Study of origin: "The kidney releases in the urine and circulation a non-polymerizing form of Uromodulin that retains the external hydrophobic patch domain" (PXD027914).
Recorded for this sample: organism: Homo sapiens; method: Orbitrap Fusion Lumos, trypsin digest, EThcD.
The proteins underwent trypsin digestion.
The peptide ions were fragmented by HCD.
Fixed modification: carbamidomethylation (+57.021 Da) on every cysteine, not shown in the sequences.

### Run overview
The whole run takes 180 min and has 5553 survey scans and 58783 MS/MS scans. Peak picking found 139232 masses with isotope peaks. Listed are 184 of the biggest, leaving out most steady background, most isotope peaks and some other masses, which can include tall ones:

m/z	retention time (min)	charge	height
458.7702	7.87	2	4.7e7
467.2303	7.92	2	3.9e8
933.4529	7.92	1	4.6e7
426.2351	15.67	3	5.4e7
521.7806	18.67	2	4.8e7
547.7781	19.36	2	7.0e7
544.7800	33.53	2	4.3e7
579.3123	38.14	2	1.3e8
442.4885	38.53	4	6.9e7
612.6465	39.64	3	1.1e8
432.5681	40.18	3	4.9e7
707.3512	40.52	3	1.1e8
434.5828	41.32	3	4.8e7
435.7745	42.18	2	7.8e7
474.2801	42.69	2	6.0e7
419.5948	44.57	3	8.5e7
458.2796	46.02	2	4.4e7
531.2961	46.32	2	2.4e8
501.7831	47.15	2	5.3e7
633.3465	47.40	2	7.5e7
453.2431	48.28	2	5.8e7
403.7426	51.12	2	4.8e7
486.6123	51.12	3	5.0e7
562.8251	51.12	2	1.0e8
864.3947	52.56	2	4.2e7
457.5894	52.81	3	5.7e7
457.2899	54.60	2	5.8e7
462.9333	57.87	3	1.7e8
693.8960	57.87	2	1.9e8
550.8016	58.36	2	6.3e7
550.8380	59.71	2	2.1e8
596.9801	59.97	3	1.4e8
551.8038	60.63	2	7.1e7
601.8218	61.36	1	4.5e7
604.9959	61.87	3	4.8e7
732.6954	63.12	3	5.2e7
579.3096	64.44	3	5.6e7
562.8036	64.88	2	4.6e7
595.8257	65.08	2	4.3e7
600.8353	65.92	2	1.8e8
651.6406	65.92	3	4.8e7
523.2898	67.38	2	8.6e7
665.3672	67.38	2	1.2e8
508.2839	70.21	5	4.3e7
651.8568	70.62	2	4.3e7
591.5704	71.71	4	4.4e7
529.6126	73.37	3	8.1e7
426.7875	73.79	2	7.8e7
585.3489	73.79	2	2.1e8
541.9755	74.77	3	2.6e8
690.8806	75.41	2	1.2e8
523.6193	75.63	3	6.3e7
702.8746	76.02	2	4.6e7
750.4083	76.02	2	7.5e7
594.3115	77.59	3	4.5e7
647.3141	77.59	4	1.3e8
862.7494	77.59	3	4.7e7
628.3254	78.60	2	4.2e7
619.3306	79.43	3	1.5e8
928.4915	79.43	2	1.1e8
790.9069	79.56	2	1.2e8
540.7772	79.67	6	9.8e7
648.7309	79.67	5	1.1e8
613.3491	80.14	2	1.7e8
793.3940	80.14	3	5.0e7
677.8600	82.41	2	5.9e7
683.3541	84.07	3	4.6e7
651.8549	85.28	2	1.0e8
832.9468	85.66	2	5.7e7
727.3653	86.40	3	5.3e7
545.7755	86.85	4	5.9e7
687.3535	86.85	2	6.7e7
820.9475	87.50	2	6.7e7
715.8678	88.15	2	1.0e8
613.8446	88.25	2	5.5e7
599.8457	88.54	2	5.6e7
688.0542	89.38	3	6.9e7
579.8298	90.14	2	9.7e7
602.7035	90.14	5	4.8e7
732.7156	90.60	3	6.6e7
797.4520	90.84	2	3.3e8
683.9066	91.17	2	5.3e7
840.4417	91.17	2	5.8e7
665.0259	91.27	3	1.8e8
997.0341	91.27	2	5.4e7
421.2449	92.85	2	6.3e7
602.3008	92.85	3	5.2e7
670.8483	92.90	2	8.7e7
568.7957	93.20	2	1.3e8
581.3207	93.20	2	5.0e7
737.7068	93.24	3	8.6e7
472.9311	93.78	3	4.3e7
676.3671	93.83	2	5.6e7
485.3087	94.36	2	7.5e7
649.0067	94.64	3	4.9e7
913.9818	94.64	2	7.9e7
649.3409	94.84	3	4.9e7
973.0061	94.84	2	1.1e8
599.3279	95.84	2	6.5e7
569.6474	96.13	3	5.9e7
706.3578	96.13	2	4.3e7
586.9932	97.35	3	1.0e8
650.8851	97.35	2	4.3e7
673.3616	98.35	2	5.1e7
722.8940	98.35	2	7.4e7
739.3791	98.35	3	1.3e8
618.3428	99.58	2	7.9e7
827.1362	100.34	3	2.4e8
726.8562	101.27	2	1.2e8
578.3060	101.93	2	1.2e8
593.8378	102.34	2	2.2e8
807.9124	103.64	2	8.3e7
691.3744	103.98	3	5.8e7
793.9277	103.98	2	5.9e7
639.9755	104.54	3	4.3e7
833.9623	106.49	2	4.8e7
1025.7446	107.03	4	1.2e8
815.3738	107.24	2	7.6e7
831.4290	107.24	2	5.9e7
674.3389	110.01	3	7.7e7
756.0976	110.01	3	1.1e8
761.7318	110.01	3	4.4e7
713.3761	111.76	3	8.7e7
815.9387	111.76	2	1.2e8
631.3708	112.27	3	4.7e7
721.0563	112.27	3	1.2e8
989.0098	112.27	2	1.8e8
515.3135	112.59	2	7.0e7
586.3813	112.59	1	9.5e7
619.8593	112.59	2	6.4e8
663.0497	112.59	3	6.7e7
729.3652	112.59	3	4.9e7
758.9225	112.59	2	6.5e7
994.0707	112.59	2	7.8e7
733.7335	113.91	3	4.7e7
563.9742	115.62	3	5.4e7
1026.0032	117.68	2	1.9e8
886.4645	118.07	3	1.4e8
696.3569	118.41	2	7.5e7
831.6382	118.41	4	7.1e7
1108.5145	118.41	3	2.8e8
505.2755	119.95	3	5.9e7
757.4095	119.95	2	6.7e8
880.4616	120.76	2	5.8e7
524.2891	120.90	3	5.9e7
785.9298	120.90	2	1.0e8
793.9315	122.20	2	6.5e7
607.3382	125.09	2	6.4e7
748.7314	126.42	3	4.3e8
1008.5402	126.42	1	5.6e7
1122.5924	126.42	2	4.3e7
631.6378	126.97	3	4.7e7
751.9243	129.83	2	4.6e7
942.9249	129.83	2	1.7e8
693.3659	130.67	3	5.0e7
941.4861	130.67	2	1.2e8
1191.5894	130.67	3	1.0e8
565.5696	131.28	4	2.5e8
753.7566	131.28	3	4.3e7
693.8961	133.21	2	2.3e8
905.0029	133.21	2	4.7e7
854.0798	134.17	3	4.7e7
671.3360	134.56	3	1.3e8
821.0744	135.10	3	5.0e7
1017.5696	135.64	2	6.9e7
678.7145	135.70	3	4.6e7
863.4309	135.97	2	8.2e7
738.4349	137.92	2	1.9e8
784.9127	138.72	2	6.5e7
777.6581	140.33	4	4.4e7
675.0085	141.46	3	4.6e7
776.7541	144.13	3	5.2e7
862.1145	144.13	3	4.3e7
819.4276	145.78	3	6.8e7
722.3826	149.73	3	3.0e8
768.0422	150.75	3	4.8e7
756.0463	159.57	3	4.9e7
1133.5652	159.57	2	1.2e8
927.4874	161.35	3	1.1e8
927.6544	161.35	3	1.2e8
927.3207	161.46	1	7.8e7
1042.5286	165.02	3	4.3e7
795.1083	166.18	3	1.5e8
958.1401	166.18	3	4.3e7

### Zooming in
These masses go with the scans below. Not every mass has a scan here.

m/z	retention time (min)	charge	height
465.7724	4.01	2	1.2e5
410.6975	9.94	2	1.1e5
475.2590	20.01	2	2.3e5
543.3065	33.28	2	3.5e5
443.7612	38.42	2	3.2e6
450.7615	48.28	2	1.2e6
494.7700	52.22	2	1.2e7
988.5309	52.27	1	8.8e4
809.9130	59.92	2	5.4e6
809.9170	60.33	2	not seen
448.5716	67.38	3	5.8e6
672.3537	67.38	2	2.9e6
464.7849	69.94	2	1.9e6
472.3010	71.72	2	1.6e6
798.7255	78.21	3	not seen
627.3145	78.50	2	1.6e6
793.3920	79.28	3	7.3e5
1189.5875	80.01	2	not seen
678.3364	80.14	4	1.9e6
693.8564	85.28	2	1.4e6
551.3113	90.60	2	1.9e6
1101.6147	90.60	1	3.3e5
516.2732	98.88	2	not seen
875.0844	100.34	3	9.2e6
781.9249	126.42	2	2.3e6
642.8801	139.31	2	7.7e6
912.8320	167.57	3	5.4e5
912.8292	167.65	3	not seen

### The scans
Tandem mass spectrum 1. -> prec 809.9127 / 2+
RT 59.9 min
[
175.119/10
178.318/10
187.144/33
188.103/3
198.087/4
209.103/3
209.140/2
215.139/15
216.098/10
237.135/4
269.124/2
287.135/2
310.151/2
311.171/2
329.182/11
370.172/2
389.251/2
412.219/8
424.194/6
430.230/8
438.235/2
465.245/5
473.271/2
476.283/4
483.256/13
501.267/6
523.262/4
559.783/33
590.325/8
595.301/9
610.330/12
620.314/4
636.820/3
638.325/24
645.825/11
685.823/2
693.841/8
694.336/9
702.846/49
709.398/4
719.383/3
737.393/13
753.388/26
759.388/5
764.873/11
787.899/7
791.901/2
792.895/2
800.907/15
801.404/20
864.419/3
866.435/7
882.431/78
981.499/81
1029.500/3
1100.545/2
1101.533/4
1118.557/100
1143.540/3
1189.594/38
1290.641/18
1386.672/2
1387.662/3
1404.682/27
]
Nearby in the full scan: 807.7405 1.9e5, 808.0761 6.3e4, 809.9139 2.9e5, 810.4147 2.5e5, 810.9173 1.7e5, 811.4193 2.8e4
Best match: TINTAHVEYNSTIR (99%)
Peaks accounted for: 175.119: y1, 187.144: a2, 188.103: int NT-CO, 198.087: int NT-H2O, 209.103: int AH, 209.140: int HV-CO, 215.139: b2, 216.098: int NT, 237.135: int HV, 269.124: int NTA-H2O, 287.135: int NTA, 310.151: int TAH, 311.171: b3-H2O, 329.182: b3, 389.251: y3, 412.219: b4-H2O, 424.194: int NTAH, 430.230: b4, 473.271: a5, 476.283: y4, 483.256: b5-H2O, 501.267: b5, 559.783: y9²⁺, 590.325: y5, 595.301: y10²⁺, 610.330: a6, 620.314: b6-H2O, 636.820: y11-H2O²⁺, 638.325: b6, 645.825: y11²⁺, 693.841: y12-H2O²⁺, 694.336: y12-NH3²⁺, 702.846: y12²⁺, 709.398: a7, 719.383: b7-H2O, 737.393: b7, 753.388: y6, 759.388: y13²⁺, 800.907: precursor-H2O²⁺, 801.404: precursor-NH3²⁺, 864.419: y7-H2O, 866.435: b8, 882.431: y7, 981.499: y8, 1029.500: b9, 1100.545: y9-H2O, 1101.533: y9-NH3, 1118.557: y9, 1143.540: b10, 1189.594: y10, 1290.641: y11, 1386.672: y12-H2O, 1387.662: y12-NH3, 1404.682: y12

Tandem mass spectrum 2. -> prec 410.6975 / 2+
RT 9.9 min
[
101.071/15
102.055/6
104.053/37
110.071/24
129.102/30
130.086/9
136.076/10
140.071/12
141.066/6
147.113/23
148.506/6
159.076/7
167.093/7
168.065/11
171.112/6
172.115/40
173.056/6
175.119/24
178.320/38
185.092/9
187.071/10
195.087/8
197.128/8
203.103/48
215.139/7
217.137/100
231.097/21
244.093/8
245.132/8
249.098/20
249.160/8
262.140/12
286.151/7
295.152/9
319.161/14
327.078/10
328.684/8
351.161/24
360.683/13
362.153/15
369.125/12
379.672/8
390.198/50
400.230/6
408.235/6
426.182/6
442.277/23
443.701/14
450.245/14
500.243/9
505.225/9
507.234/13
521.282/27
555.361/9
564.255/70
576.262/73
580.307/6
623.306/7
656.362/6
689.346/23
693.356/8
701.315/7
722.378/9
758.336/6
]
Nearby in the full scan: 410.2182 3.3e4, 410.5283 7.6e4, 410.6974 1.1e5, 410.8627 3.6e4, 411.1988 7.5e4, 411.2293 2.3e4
Best match: MIADAGDK (99%)
Peaks accounted for: 104.053: immonium M, 129.102: y1-H2O, 130.086: y1-NH3, 147.113: y1, 217.137: a2, 244.093: int DAG, 245.132: b2, 262.140: y2, 319.161: y3, 390.198: y4, 505.225: y5, 576.262: y6, 689.346: y7

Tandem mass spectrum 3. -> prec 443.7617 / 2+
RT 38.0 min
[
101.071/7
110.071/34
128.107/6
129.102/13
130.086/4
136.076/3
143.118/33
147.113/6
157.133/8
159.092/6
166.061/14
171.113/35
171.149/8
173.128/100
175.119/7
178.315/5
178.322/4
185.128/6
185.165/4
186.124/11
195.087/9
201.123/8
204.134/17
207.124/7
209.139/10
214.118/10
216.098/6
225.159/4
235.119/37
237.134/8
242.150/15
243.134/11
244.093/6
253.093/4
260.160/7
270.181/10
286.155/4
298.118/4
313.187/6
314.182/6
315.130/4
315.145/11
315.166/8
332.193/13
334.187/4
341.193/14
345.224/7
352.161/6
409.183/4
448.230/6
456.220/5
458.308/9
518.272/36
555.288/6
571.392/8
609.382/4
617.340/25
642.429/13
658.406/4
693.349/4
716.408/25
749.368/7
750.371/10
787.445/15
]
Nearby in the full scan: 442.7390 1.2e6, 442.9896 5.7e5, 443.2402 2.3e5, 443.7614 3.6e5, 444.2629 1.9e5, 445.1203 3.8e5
Best match: VAVVWQGK (99%)
Peaks accounted for: 101.071: immonium Q, 129.102: y1-H2O, 130.086: y1-NH3, 143.118: a2, 147.113: y1, 159.092: immonium W, 171.113: b2, 186.124: y2-H2O, 204.134: y2, 270.181: b3, 314.182: y3-H2O, 315.166: y3-NH3, 332.193: y3, 518.272: y4, 617.340: y5, 716.408: y6, 787.445: y7
Apparently also in the isolation window: NEALIAVR, charge 2, m/z 443.26; its peaks: 175.119: y1, 244.093: b2, 315.130: b3, 345.224: y3, 458.308: y4, 571.392: y5, 642.429: y6

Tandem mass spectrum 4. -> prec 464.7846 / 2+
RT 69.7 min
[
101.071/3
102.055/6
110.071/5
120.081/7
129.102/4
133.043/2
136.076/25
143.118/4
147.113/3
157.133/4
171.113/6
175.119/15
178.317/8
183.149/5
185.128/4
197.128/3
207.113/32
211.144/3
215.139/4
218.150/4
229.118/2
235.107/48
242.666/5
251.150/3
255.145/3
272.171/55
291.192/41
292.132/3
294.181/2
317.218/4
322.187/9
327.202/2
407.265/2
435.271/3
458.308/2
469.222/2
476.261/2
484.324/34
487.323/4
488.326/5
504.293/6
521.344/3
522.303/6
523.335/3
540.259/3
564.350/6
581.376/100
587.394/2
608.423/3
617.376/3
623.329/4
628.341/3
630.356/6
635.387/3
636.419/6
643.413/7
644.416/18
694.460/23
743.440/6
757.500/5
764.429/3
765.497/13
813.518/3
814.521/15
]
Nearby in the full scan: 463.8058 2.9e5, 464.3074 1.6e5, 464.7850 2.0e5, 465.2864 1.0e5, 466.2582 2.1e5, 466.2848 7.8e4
Best match: YALPPVIR (99%)
Peaks accounted for: 136.076: immonium Y, 175.119: y1, 183.149: int LP-CO, 197.128: int PV, 207.113: a2, 211.144: int LP, 235.107: b2, 242.666: y4²⁺, 291.192: y5²⁺, 294.181: int PPV, 407.265: int LPPV, 484.324: y4, 564.350: y5-NH3, 581.376: y5, 694.460: y6, 765.497: y7
Apparently also in the isolation window: LAHISLEQLDPR, charge 3, m/z 464.59; its peaks: 185.128: b2, 272.171: y2, 322.187: b3, 435.271: b4, 522.303: b5, 628.341: y5, 635.387: b6, 764.429: b7

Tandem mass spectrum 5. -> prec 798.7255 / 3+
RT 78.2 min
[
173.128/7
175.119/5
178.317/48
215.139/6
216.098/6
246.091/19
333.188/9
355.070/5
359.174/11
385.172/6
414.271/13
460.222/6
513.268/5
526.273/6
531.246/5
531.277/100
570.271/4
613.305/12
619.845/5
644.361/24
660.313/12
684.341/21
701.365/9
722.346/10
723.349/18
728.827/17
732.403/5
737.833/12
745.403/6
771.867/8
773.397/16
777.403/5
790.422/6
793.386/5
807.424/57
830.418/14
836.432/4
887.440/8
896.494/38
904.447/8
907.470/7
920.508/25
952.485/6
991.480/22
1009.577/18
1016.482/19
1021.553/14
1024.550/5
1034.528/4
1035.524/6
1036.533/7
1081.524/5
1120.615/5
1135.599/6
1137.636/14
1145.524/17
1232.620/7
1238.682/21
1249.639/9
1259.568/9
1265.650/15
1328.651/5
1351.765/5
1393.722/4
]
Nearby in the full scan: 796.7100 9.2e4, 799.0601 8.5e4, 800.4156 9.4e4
Best match: IRNEM[Oxidation]LGGEEGGNTLYIPTGEK (50%) or IRNEM[Oxidation]LGGEEGGNTIYIPTGEK (50%)
I/L variants: identical fragment masses.
Peaks accounted for under the best match: 215.139: int TL, 216.098: int NT, 385.172: int PTGE, 531.277: y5, 644.361: y6, 660.313: b5, 728.827: b14-H2O²⁺, 737.833: b14²⁺, 745.403: a6, 773.397: b6, 807.424: y7, 830.418: b7, 887.440: b8, 920.508: y8, 952.485: b9-CH4SO, 1016.482: b9, 1021.553: y9, 1081.524: b10-CH4SO, 1135.599: y10, 1145.524: b10, 1232.620: y12-NH3, 1249.639: y12, 1259.568: b12

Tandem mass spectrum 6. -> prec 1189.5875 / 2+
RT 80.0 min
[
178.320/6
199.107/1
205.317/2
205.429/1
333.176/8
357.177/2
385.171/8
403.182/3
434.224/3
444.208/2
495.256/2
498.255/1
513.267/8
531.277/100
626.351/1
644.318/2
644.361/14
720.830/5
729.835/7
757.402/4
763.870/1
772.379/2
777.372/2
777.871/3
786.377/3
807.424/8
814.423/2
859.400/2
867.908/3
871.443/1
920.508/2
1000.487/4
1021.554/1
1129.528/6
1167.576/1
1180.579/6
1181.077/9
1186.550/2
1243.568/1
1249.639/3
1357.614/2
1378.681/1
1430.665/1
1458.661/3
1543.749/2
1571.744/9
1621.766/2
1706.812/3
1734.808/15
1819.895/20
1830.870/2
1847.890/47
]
Best match: IRNEMLGGEEGGNTLYIPTGEK (50%) or IRNEMLGGEEGGNTIYIPTGEK (50%)
I/L variants: identical fragment masses.
Peaks accounted for under the best match: 199.107: int PT, 333.176: y3, 357.177: int LGGE, 385.171: int PTGE, 434.224: y4, 513.267: y5-H2O, 531.277: y5, 626.351: y6-H2O, 644.318: b5, 644.361: y6, 720.830: b14-H2O²⁺, 729.835: b14²⁺, 757.402: b6, 777.372: b15-H2O²⁺, 777.871: b15-NH3²⁺, 786.377: b15²⁺, 807.424: y7, 814.423: b7, 859.400: b16-NH3²⁺, 867.908: b16²⁺, 871.443: b8, 920.508: y8, 1000.487: b9, 1021.554: y9, 1129.528: b10, 1180.579: precursor-H2O²⁺, 1181.077: precursor-NH3²⁺, 1186.550: b11, 1243.568: b12, 1249.639: y12, 1357.614: b13, 1378.681: y13, 1430.665: a14, 1458.661: b14, 1543.749: a15, 1571.744: b15, 1621.766: y16, 1706.812: a16, 1734.808: b16, 1819.895: a17, 1830.870: b17-NH3, 1847.890: b17

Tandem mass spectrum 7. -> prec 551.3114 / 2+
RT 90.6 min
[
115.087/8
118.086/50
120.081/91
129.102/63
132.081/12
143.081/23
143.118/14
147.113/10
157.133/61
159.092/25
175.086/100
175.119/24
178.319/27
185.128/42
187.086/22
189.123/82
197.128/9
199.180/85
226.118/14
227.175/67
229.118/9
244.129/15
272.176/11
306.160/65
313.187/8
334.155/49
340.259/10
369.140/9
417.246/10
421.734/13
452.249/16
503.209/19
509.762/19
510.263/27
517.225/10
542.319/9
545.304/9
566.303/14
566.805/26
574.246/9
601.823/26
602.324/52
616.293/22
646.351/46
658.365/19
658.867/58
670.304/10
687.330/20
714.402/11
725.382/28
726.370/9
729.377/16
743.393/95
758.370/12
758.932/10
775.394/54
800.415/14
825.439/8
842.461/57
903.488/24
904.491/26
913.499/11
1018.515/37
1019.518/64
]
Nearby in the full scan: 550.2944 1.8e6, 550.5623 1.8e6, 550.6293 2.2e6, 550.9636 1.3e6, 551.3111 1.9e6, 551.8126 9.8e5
Best match: IILSDSNVAAV (99%)
Peaks accounted for: 118.086: y1, 189.123: y2, 199.180: a2, 227.175: b2, 340.259: b3, 542.319: b5, 725.382: b7-H2O, 726.370: b7-NH3, 743.393: b7, 825.439: b8-NH3, 842.461: b8, 913.499: b9

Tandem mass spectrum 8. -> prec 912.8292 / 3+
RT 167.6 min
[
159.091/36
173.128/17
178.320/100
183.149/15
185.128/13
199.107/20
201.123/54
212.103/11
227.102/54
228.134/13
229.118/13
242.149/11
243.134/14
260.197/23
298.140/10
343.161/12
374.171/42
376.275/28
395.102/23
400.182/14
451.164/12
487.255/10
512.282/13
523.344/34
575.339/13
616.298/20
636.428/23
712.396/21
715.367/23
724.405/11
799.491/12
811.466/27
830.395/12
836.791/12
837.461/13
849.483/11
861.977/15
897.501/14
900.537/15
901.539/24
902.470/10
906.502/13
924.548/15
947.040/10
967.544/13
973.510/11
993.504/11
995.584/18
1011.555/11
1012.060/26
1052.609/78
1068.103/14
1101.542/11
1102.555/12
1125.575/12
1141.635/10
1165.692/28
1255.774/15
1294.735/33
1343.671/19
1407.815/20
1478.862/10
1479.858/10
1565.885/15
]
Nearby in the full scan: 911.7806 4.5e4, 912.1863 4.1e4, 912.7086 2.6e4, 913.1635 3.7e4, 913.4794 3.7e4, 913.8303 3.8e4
Best match: DLPEFIEVDLSALEIGAIVHLSDLK (75%) or DLPEFIEVDLSALEIGAIVHLSDIK (25%)
I/L variants: identical fragment masses.
Peaks accounted for under the best match: 201.123: a2, 229.118: b2, 242.149: int IGA, 260.197: y2, 374.171: int PEF, 487.255: int LPEF, 575.339: y5, 616.298: int PEFIE, 712.396: y6, 715.367: b6, 811.466: y7, 836.791: y23³⁺, 897.501: y17²⁺, 924.548: y8, 947.040: y18²⁺, 995.584: y9, 1011.555: y19²⁺, 1052.609: y10, 1068.103: y20²⁺, 1141.635: y21²⁺, 1165.692: y11, 1294.735: y12, 1407.815: y13, 1478.862: y14, 1479.858: y14 M+1, 1565.885: y15

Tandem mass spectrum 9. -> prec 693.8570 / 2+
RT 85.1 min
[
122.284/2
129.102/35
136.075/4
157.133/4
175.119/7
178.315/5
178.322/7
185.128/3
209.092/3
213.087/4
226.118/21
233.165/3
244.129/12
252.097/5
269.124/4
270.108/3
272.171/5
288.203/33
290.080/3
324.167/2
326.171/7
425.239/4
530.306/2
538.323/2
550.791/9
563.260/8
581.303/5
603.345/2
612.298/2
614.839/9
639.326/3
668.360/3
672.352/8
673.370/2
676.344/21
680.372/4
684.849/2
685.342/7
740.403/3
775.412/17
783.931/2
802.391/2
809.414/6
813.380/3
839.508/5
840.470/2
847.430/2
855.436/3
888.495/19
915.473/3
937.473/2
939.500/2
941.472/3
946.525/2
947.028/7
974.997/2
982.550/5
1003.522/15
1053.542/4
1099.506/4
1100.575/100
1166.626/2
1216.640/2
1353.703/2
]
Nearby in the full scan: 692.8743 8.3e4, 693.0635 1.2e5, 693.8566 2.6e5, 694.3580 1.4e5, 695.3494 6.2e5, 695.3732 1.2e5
Best match: [Carbamyl]-DKPDLVICDLR (85%)
Peaks accounted for: 175.119: y1, 213.087: int PD, 269.124: b2-H2O, 270.108: b2-NH3, 288.203: y2, 326.171: int PDL, 425.239: int PDLV, 538.323: int PDLVI, 550.791: y9²⁺, 563.260: y4, 612.298: b5, 614.839: y10²⁺, 676.344: y5, 684.849: precursor-H2O²⁺, 685.342: precursor-NH3²⁺, 775.412: y6, 888.495: y7, 1003.522: y8, 1099.506: b9, 1100.575: y9

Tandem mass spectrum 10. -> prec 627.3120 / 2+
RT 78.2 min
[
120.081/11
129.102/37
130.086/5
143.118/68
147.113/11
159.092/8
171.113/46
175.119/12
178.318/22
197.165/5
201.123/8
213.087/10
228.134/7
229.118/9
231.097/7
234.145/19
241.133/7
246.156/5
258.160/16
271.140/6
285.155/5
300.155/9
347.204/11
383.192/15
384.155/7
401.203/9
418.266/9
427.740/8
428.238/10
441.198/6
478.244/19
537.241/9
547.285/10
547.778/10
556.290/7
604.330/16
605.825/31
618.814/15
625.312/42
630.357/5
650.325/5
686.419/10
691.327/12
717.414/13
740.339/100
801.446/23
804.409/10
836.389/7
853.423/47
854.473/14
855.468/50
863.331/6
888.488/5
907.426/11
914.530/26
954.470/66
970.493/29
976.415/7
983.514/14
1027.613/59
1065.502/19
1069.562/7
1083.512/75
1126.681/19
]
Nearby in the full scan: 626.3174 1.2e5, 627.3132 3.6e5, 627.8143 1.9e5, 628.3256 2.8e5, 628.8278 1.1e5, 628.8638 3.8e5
Best match: AVETIDFMTAR (99%)
Peaks accounted for: 120.081: immonium F, 143.118: a2, 171.113: b2, 175.119: y1, 201.123: int VE-CO, 213.087: int ET-H2O, 229.118: int VE, 231.097: int ET, 246.156: y2, 300.155: b3, 347.204: y3, 383.192: b4-H2O, 401.203: b4, 478.244: y4, 625.312: y5, 740.339: y6, 836.389: y7-NH3, 853.423: y7, 907.426: b8, 954.470: y8, 1065.502: y9-H2O, 1083.512: y9

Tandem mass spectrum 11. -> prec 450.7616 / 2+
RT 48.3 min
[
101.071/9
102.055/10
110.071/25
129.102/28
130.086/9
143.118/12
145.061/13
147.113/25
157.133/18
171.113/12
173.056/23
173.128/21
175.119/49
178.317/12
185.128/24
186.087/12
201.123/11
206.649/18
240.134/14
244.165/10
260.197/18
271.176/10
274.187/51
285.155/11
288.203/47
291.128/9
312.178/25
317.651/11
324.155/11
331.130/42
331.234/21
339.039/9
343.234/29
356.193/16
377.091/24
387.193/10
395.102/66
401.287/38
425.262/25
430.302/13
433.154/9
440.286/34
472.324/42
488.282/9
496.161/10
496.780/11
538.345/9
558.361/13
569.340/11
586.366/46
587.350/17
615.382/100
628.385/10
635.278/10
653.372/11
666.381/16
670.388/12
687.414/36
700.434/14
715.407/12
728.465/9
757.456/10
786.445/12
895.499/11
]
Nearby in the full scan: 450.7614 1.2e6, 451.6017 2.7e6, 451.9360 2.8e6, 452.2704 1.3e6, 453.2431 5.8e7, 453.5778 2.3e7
Best match: DGLGQVALK (50%) or DGLGQVAIK (50%)
I/L variants: identical fragment masses.
Peaks accounted for under the best match: 101.071: immonium Q, 129.102: y1-H2O, 130.086: y1-NH3, 145.061: a2, 147.113: y1, 173.056: b2, 260.197: y2, 331.234: y3, 430.302: y4, 558.361: y5, 615.382: y6, 728.465: y7
Apparently also in the isolation window: KLTPPETNALIR, charge 3, m/z 451.60; its peaks: 175.119: y1, 288.203: y2, 343.234: b3, 401.287: y3, 440.286: b4, 472.324: y4, 586.366: y5, 666.381: b6, 687.414: y6

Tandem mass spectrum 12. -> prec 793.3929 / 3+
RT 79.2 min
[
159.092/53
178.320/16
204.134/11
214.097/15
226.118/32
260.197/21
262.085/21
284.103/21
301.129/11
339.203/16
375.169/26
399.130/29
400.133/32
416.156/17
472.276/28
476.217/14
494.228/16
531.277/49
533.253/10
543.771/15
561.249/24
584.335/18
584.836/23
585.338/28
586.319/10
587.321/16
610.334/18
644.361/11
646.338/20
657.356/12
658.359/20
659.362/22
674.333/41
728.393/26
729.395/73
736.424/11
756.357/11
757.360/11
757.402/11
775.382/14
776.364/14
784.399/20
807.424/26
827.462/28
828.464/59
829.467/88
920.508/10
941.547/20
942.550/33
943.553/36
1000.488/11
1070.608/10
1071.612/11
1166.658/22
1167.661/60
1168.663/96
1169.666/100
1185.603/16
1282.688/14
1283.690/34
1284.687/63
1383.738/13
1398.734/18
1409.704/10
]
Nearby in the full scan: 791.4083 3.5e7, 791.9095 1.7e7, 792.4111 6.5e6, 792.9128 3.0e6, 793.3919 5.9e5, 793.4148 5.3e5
Best match: IRNEMLGGEEGGNTLYIPTGEK (45%) or IRNEMLGGEEGGNTIYIPTGEK (45%)
I/L variants: identical fragment masses.
Peaks accounted for under the best match: 531.277: y5, 644.361: y6, 757.402: b6, 807.424: y7, 920.508: y8, 1000.488: b9

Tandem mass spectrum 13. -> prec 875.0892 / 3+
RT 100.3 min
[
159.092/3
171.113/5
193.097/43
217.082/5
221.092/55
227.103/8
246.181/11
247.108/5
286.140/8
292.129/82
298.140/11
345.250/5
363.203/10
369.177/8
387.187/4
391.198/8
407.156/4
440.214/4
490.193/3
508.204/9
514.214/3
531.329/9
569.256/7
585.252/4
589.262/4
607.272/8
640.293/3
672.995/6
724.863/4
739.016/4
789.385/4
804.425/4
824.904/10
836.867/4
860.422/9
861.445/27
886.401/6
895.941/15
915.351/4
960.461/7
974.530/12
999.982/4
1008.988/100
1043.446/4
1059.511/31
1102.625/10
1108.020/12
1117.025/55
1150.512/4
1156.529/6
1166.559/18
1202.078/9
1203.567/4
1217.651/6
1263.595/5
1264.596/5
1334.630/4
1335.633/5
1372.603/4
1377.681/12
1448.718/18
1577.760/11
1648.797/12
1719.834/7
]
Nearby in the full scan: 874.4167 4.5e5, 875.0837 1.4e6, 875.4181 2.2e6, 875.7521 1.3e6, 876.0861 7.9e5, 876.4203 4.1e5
Best match: GYAVDTPEAAAEACDKIGGSEWVVK (90%)
Peaks accounted for: 159.092: immonium W, 171.113: int AV, 193.097: a2, 217.082: int DT, 221.092: b2, 227.103: int PE, 246.181: y2, 286.140: int AVD, 292.129: b3, 298.140: int PEA, 345.250: y3, 363.203: a4, 369.177: int PEAA, 387.187: int AVDT, 391.198: b4, 440.214: int PEAAA, 531.329: y4, 569.256: int PEAAAE, 589.262: b6-H2O, 607.272: b6, 724.863: y13²⁺, 789.385: y14²⁺, 804.425: y7, 824.904: y15²⁺, 860.422: y16²⁺, 861.445: y8, 886.401: b9-H2O, 895.941: y17²⁺, 960.461: y18²⁺, 974.530: y9, 999.982: y19-H2O²⁺, 1008.988: y19²⁺, 1059.511: y20²⁺, 1102.625: y10, 1108.020: y21-H2O²⁺, 1117.025: y21²⁺, 1166.559: y22²⁺, 1202.078: y23²⁺, 1217.651: y11, 1377.681: y12, 1448.718: y13, 1577.760: y14, 1648.797: y15, 1719.834: y16

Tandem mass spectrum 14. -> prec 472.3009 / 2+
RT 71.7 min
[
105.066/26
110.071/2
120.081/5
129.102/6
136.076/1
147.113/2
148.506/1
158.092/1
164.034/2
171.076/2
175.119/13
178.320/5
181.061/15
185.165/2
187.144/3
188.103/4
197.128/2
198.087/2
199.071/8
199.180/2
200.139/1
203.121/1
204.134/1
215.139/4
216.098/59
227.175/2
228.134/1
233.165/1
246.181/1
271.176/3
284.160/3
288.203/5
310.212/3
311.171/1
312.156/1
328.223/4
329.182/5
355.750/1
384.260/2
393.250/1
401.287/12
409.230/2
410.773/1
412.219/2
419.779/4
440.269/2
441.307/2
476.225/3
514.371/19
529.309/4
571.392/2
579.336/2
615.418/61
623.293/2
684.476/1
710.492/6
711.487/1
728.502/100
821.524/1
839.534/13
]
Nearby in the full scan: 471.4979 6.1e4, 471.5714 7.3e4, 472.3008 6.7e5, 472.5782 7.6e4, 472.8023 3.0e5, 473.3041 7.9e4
Best match: SQLTLLIR (99%)
Peaks accounted for: 158.092: y1-NH3, 175.119: y1, 187.144: int LT-CO, 188.103: a2, 197.128: int LT-H2O, 198.087: b2-H2O, 199.071: b2-NH3, 199.180: int LL-CO, 215.139: int LT, 216.098: b2, 227.175: int LL, 271.176: y2-NH3, 288.203: y2, 310.212: int LTL-H2O, 311.171: b3-H2O, 312.156: b3-NH3, 328.223: int LTL, 329.182: b3, 355.750: y6-H2O²⁺, 384.260: y3-NH3, 401.287: y3, 412.219: b4-H2O, 419.779: y7-H2O²⁺, 441.307: int LTLL, 514.371: y4, 615.418: y5, 710.492: y6-H2O, 728.502: y6, 839.534: y7-NH3

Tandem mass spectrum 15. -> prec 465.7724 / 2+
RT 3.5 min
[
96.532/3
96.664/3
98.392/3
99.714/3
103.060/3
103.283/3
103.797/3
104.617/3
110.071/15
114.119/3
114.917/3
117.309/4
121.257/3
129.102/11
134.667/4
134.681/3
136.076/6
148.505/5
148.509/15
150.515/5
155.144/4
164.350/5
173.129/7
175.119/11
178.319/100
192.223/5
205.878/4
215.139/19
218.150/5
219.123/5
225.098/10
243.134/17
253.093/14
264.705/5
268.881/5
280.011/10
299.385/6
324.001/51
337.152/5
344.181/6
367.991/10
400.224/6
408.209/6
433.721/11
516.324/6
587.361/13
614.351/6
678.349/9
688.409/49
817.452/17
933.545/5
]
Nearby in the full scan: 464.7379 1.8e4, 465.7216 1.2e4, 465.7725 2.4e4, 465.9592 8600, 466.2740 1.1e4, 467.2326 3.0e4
Best match: IETAVNKR (85%)
Peaks accounted for: 175.119: y1, 215.139: a2, 243.134: b2, 344.181: b3, 516.324: y4, 587.361: y5, 688.409: y6, 817.452: y7

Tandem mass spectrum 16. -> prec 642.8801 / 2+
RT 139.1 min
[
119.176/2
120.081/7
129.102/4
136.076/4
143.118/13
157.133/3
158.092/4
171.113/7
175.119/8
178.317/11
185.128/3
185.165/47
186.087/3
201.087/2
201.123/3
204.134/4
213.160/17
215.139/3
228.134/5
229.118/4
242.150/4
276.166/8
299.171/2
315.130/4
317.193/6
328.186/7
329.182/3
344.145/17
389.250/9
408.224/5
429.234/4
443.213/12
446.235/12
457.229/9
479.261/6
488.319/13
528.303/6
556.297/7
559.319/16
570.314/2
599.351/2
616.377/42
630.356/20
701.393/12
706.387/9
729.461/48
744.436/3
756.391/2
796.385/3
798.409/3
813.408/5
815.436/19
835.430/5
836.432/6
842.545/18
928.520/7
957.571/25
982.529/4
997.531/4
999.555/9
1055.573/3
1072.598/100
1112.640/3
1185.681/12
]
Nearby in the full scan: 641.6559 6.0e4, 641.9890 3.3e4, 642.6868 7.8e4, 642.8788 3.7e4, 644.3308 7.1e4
Best match: VLDDLIQVLTR (99%)
Peaks accounted for: 158.092: y1-NH3, 175.119: y1, 185.165: a2, 201.123: int LD-CO, 213.160: b2, 215.139: int LT, 228.134: int QV, 229.118: int LD, 242.150: int IQ, 276.166: y2, 328.186: b3, 344.145: int LDD, 389.250: y3, 443.213: b4, 457.229: int LDDL, 488.319: y4, 528.303: a5, 556.297: b5, 599.351: y5-NH3, 616.377: y5, 729.461: y6, 842.545: y7, 957.571: y8, 1055.573: y9-NH3, 1072.598: y9, 1185.681: y10

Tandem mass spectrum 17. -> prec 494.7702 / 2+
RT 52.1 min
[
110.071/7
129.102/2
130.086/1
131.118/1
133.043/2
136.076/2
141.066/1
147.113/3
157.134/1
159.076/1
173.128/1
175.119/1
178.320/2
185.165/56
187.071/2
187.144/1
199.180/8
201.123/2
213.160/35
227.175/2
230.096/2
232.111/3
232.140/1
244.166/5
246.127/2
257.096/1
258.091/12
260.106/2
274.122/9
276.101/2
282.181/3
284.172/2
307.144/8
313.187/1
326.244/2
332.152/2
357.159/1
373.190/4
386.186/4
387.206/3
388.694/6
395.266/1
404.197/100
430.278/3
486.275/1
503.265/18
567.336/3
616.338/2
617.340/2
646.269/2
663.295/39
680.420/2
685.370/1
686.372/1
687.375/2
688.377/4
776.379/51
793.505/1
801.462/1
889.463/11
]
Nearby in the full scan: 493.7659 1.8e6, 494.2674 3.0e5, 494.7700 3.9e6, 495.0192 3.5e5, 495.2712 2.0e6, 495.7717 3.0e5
Best match: VLICVPCK (99%)
Peaks accounted for: 129.102: y1-H2O, 130.086: y1-NH3, 133.043: immonium C(cam), 147.113: y1, 185.165: a2, 199.180: int LI-CO, 213.160: b2, 227.175: int LI, 230.096: int PC-CO, 232.111: int CV-CO, 246.127: int IC-CO, 258.091: int PC, 260.106: int CV, 274.122: int IC, 307.144: y2, 326.244: b3, 332.152: y5²⁺, 357.159: int CVP, 373.190: int ICV, 386.186: y3-H2O, 387.206: int LIC, 388.694: y6²⁺, 404.197: y3, 486.275: b4, 503.265: y4, 567.336: b5-H2O, 646.269: y5-NH3, 663.295: y5, 776.379: y6, 889.463: y7

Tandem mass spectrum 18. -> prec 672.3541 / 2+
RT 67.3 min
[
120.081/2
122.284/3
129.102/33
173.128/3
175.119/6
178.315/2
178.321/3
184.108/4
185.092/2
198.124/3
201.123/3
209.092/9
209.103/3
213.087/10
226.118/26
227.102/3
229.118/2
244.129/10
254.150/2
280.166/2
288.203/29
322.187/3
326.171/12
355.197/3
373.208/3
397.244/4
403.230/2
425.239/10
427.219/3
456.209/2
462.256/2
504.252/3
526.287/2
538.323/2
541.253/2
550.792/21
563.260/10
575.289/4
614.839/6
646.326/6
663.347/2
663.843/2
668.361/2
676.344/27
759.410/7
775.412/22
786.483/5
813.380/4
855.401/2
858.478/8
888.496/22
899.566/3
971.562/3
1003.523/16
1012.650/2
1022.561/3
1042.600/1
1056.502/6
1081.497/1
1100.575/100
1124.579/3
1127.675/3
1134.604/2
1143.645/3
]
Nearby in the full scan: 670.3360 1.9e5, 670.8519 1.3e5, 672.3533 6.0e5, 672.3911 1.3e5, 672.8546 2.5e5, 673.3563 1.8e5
Against scan 9, this peptide measures about 43.01 Da lighter. Shared peaks include that scan's y4, y5, y6, y7, y8, y9, y9²⁺ and y10²⁺. Moved by the same mass: that scan's b9 to 1056.502.
Best match: DKPDLVICDLR (99%)
Peaks accounted for: 175.119: y1, 185.092: int PD-CO, 201.123: int DL-CO, 213.087: int PD, 226.118: b2-H2O, 227.102: b2-NH3, 229.118: int DL, 244.129: b2, 288.203: y2, 326.171: b6-NH3²⁺, 403.230: y3, 425.239: int PDLV, 456.209: b4, 538.323: int PDLVI, 550.792: y9²⁺, 563.260: y4, 614.839: y10²⁺, 663.347: precursor-H2O²⁺, 663.843: precursor-NH3²⁺, 668.361: b6, 676.344: y5, 775.412: y6, 888.496: y7, 1003.523: y8, 1056.502: b9, 1100.575: y9

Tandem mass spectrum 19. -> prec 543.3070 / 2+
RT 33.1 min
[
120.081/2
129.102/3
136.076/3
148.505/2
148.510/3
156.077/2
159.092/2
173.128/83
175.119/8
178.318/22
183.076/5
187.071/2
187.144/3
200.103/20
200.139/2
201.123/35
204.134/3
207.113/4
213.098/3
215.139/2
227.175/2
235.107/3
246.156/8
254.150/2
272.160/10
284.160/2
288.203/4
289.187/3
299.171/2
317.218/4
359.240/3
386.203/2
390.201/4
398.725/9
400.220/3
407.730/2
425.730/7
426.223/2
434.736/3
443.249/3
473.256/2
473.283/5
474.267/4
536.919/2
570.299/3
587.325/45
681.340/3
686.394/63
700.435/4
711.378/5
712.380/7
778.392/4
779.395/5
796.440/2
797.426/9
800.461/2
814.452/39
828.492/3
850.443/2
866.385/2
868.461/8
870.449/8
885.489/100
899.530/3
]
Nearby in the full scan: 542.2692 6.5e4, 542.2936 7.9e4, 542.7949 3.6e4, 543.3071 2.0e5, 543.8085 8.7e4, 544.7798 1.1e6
Best match: SIAQVNNIAR (99%)
Peaks accounted for: 173.128: a2, 175.119: y1, 200.103: int AQ, 201.123: b2, 246.156: y2, 254.150: b3-H2O, 272.160: b3, 299.171: int AQV, 359.240: y3, 400.220: b4, 407.730: y7²⁺, 434.736: y8-NH3²⁺, 443.249: y8²⁺, 473.283: y4, 570.299: y5-NH3, 587.325: y5, 686.394: y6, 797.426: y7-NH3, 814.452: y7, 868.461: y8-NH3, 885.489: y8

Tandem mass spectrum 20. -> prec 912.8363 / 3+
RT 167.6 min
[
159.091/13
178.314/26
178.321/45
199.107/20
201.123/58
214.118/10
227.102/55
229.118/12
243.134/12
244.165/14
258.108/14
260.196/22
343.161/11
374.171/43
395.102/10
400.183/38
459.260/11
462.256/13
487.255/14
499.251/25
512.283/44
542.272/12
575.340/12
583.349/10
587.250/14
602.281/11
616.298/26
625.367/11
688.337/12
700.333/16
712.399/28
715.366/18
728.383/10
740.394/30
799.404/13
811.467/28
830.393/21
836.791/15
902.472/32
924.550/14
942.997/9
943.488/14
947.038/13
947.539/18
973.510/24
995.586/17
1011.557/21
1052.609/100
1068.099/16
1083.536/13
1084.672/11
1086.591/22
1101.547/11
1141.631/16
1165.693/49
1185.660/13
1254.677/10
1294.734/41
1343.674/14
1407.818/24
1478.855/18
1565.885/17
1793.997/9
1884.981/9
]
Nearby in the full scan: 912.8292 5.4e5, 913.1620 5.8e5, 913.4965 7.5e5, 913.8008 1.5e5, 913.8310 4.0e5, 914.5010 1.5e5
Best match: DLPEFIEVDLSALEIGAIVHLSDLK (60%) or DLPEFIEVDLSALEIGAIVHLSDIK (30%)
I/L variants: identical fragment masses.
Peaks accounted for under the best match: 199.107: int PE-CO, 201.123: a2, 227.102: int PE, 229.118: b2, 243.134: int IE, 260.196: y2, 374.171: int PEF, 462.256: y4, 487.255: int LPEF, 575.340: y5, 583.349: y11²⁺, 602.281: b5, 616.298: int PEFIE, 712.399: y6, 715.366: b6, 811.467: y7, 836.791: y23³⁺, 924.550: y8, 947.038: y18²⁺, 947.539: y18²⁺ M+1, 995.586: y9, 1011.557: y19²⁺, 1052.609: y10, 1068.099: y20²⁺, 1141.631: y21²⁺, 1165.693: y11, 1254.677: y23²⁺, 1294.734: y12, 1407.818: y13, 1478.855: y14, 1565.885: y15, 1793.997: y17

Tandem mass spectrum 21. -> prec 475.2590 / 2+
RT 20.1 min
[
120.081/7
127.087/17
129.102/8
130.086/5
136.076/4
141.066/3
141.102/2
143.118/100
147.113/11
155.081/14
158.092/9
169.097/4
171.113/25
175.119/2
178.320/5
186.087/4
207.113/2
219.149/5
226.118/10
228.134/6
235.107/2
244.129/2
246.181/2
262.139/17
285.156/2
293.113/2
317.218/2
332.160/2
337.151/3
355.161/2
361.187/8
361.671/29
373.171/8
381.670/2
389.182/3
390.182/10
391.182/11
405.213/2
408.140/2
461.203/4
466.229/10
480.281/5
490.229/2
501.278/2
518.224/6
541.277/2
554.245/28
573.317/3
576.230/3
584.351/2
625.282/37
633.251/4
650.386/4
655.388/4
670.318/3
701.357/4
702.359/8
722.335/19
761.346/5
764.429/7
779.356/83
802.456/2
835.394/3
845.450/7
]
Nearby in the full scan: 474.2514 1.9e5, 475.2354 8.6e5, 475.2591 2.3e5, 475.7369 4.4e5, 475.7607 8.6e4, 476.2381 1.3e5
Best match: NANGIYAVK (90%)
Peaks accounted for: 129.102: y1-H2O, 130.086: y1-NH3, 136.076: immonium Y, 147.113: y1, 158.092: a2, 186.087: b2, 246.181: y2, 317.218: y3, 480.281: y4, 650.386: y6, 764.429: y7

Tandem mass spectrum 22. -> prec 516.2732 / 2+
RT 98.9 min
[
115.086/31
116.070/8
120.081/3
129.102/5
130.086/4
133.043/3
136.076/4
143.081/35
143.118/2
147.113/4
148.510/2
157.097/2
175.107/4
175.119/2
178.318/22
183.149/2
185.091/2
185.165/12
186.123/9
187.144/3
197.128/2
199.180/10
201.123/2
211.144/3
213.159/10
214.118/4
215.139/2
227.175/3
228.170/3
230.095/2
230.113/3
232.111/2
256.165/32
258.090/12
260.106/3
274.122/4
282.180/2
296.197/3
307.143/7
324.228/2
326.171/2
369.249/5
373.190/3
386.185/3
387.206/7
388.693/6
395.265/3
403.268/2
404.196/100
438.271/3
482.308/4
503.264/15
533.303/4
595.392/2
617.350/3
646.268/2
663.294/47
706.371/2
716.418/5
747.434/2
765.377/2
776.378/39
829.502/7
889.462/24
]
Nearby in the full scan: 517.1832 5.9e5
Relative to scan 17, this peptide measures about 43.01 Da heavier. The peaks in common include that scan's y1, y2, y3, y4, y5, y6, y6²⁺ and y7. Moved by the same mass: scan 17's b2 to 256.165, b3 to 369.249.
Best match: [Carbamyl]-VLICVPCK (90%)
Peaks accounted for: 115.086: a1, 129.102: y1-H2O, 130.086: y1-NH3, 133.043: immonium C(cam), 143.081: b1, 147.113: y1, 197.128: int VP, 199.180: int LI-CO, 227.175: int LI, 228.170: a2, 230.095: int PC-CO, 232.111: int CV-CO, 256.165: b2, 258.090: int PC, 260.106: int CV, 274.122: int IC, 307.143: y2, 369.249: b3, 373.190: int ICV, 386.185: y3-H2O, 387.206: int LIC, 388.693: y6²⁺, 404.196: y3, 503.264: y4, 646.268: y5-NH3, 663.294: y5, 776.378: y6, 889.462: y7

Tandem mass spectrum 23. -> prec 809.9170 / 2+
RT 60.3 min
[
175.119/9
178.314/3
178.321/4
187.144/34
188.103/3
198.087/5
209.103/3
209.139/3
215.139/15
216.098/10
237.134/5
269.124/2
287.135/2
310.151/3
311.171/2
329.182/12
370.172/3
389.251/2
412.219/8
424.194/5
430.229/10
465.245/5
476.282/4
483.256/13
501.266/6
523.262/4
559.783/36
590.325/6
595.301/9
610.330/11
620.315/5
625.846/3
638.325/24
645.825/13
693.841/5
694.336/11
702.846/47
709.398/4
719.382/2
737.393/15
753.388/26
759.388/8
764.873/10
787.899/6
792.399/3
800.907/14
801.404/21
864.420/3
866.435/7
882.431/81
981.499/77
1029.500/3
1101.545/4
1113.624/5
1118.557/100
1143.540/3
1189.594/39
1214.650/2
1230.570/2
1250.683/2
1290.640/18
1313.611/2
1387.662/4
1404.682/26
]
The same precursor as scan 1 and at about the same time. Shared peaks include that scan's y9²⁺, y10, y10²⁺, y11, y11²⁺, y12, y12²⁺ and y13²⁺.
Best match: TINTAHVEYNSTIR (99%)
Peaks accounted for: 175.119: y1, 187.144: a2, 188.103: int NT-CO, 198.087: int NT-H2O, 209.103: int AH, 209.139: int HV-CO, 215.139: b2, 216.098: int NT, 237.134: int HV, 269.124: int NTA-H2O, 287.135: int NTA, 310.151: int TAH, 311.171: b3-H2O, 329.182: b3, 389.251: y3, 412.219: b4-H2O, 424.194: int NTAH, 430.229: b4, 476.282: y4, 483.256: b5-H2O, 501.266: b5, 559.783: y9²⁺, 590.325: y5, 595.301: y10²⁺, 610.330: a6, 620.315: b6-H2O, 638.325: b6, 645.825: y11²⁺, 693.841: y12-H2O²⁺, 694.336: y12-NH3²⁺, 702.846: y12²⁺, 709.398: a7, 719.382: b7-H2O, 737.393: b7, 753.388: y6, 759.388: y13²⁺, 800.907: precursor-H2O²⁺, 801.404: precursor-NH3²⁺, 864.420: y7-H2O, 866.435: b8, 882.431: y7, 981.499: y8, 1029.500: b9, 1118.557: y9, 1143.540: b10, 1189.594: y10, 1230.570: b11, 1290.640: y11, 1313.611: b12-H2O, 1387.662: y12-NH3, 1404.682: y12

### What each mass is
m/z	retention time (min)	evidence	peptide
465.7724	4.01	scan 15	IETAVNKR
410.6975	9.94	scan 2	MIADAGDK
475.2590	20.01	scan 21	NANGIYAVK
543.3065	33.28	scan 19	SIAQVNNIAR
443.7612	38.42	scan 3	VAVVWQGK
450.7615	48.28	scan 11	DGLGQVALK (I or L uncertain)
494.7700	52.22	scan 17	VLICVPCK
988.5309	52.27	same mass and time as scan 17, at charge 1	VLICVPCK
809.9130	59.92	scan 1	TINTAHVEYNSTIR
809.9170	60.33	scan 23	TINTAHVEYNSTIR
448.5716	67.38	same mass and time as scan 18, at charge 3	DKPDLVICDLR
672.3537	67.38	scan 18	DKPDLVICDLR
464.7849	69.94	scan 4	YALPPVIR
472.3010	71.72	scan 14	SQLTLLIR
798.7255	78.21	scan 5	IRNEM[Oxidation]LGGEEGGNTLYIPTGEK (I or L uncertain)
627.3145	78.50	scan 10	AVETIDFMTAR
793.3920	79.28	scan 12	IRNEMLGGEEGGNTLYIPTGEK (I or L uncertain)
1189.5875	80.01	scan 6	IRNEMLGGEEGGNTLYIPTGEK (I or L uncertain)
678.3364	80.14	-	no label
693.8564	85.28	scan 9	[Carbamyl]-DKPDLVICDLR
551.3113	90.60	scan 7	IILSDSNVAAV
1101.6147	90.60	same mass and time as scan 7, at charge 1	IILSDSNVAAV
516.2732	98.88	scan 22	[Carbamyl]-VLICVPCK
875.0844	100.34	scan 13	GYAVDTPEAAAEACDKIGGSEWVVK
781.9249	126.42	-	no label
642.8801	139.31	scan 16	VLDDLIQVLTR
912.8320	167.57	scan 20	DLPEFIEVDLSALEIGAIVHLSDLK (I or L uncertain)
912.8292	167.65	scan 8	DLPEFIEVDLSALEIGAIVHLSDLK (I or L uncertain)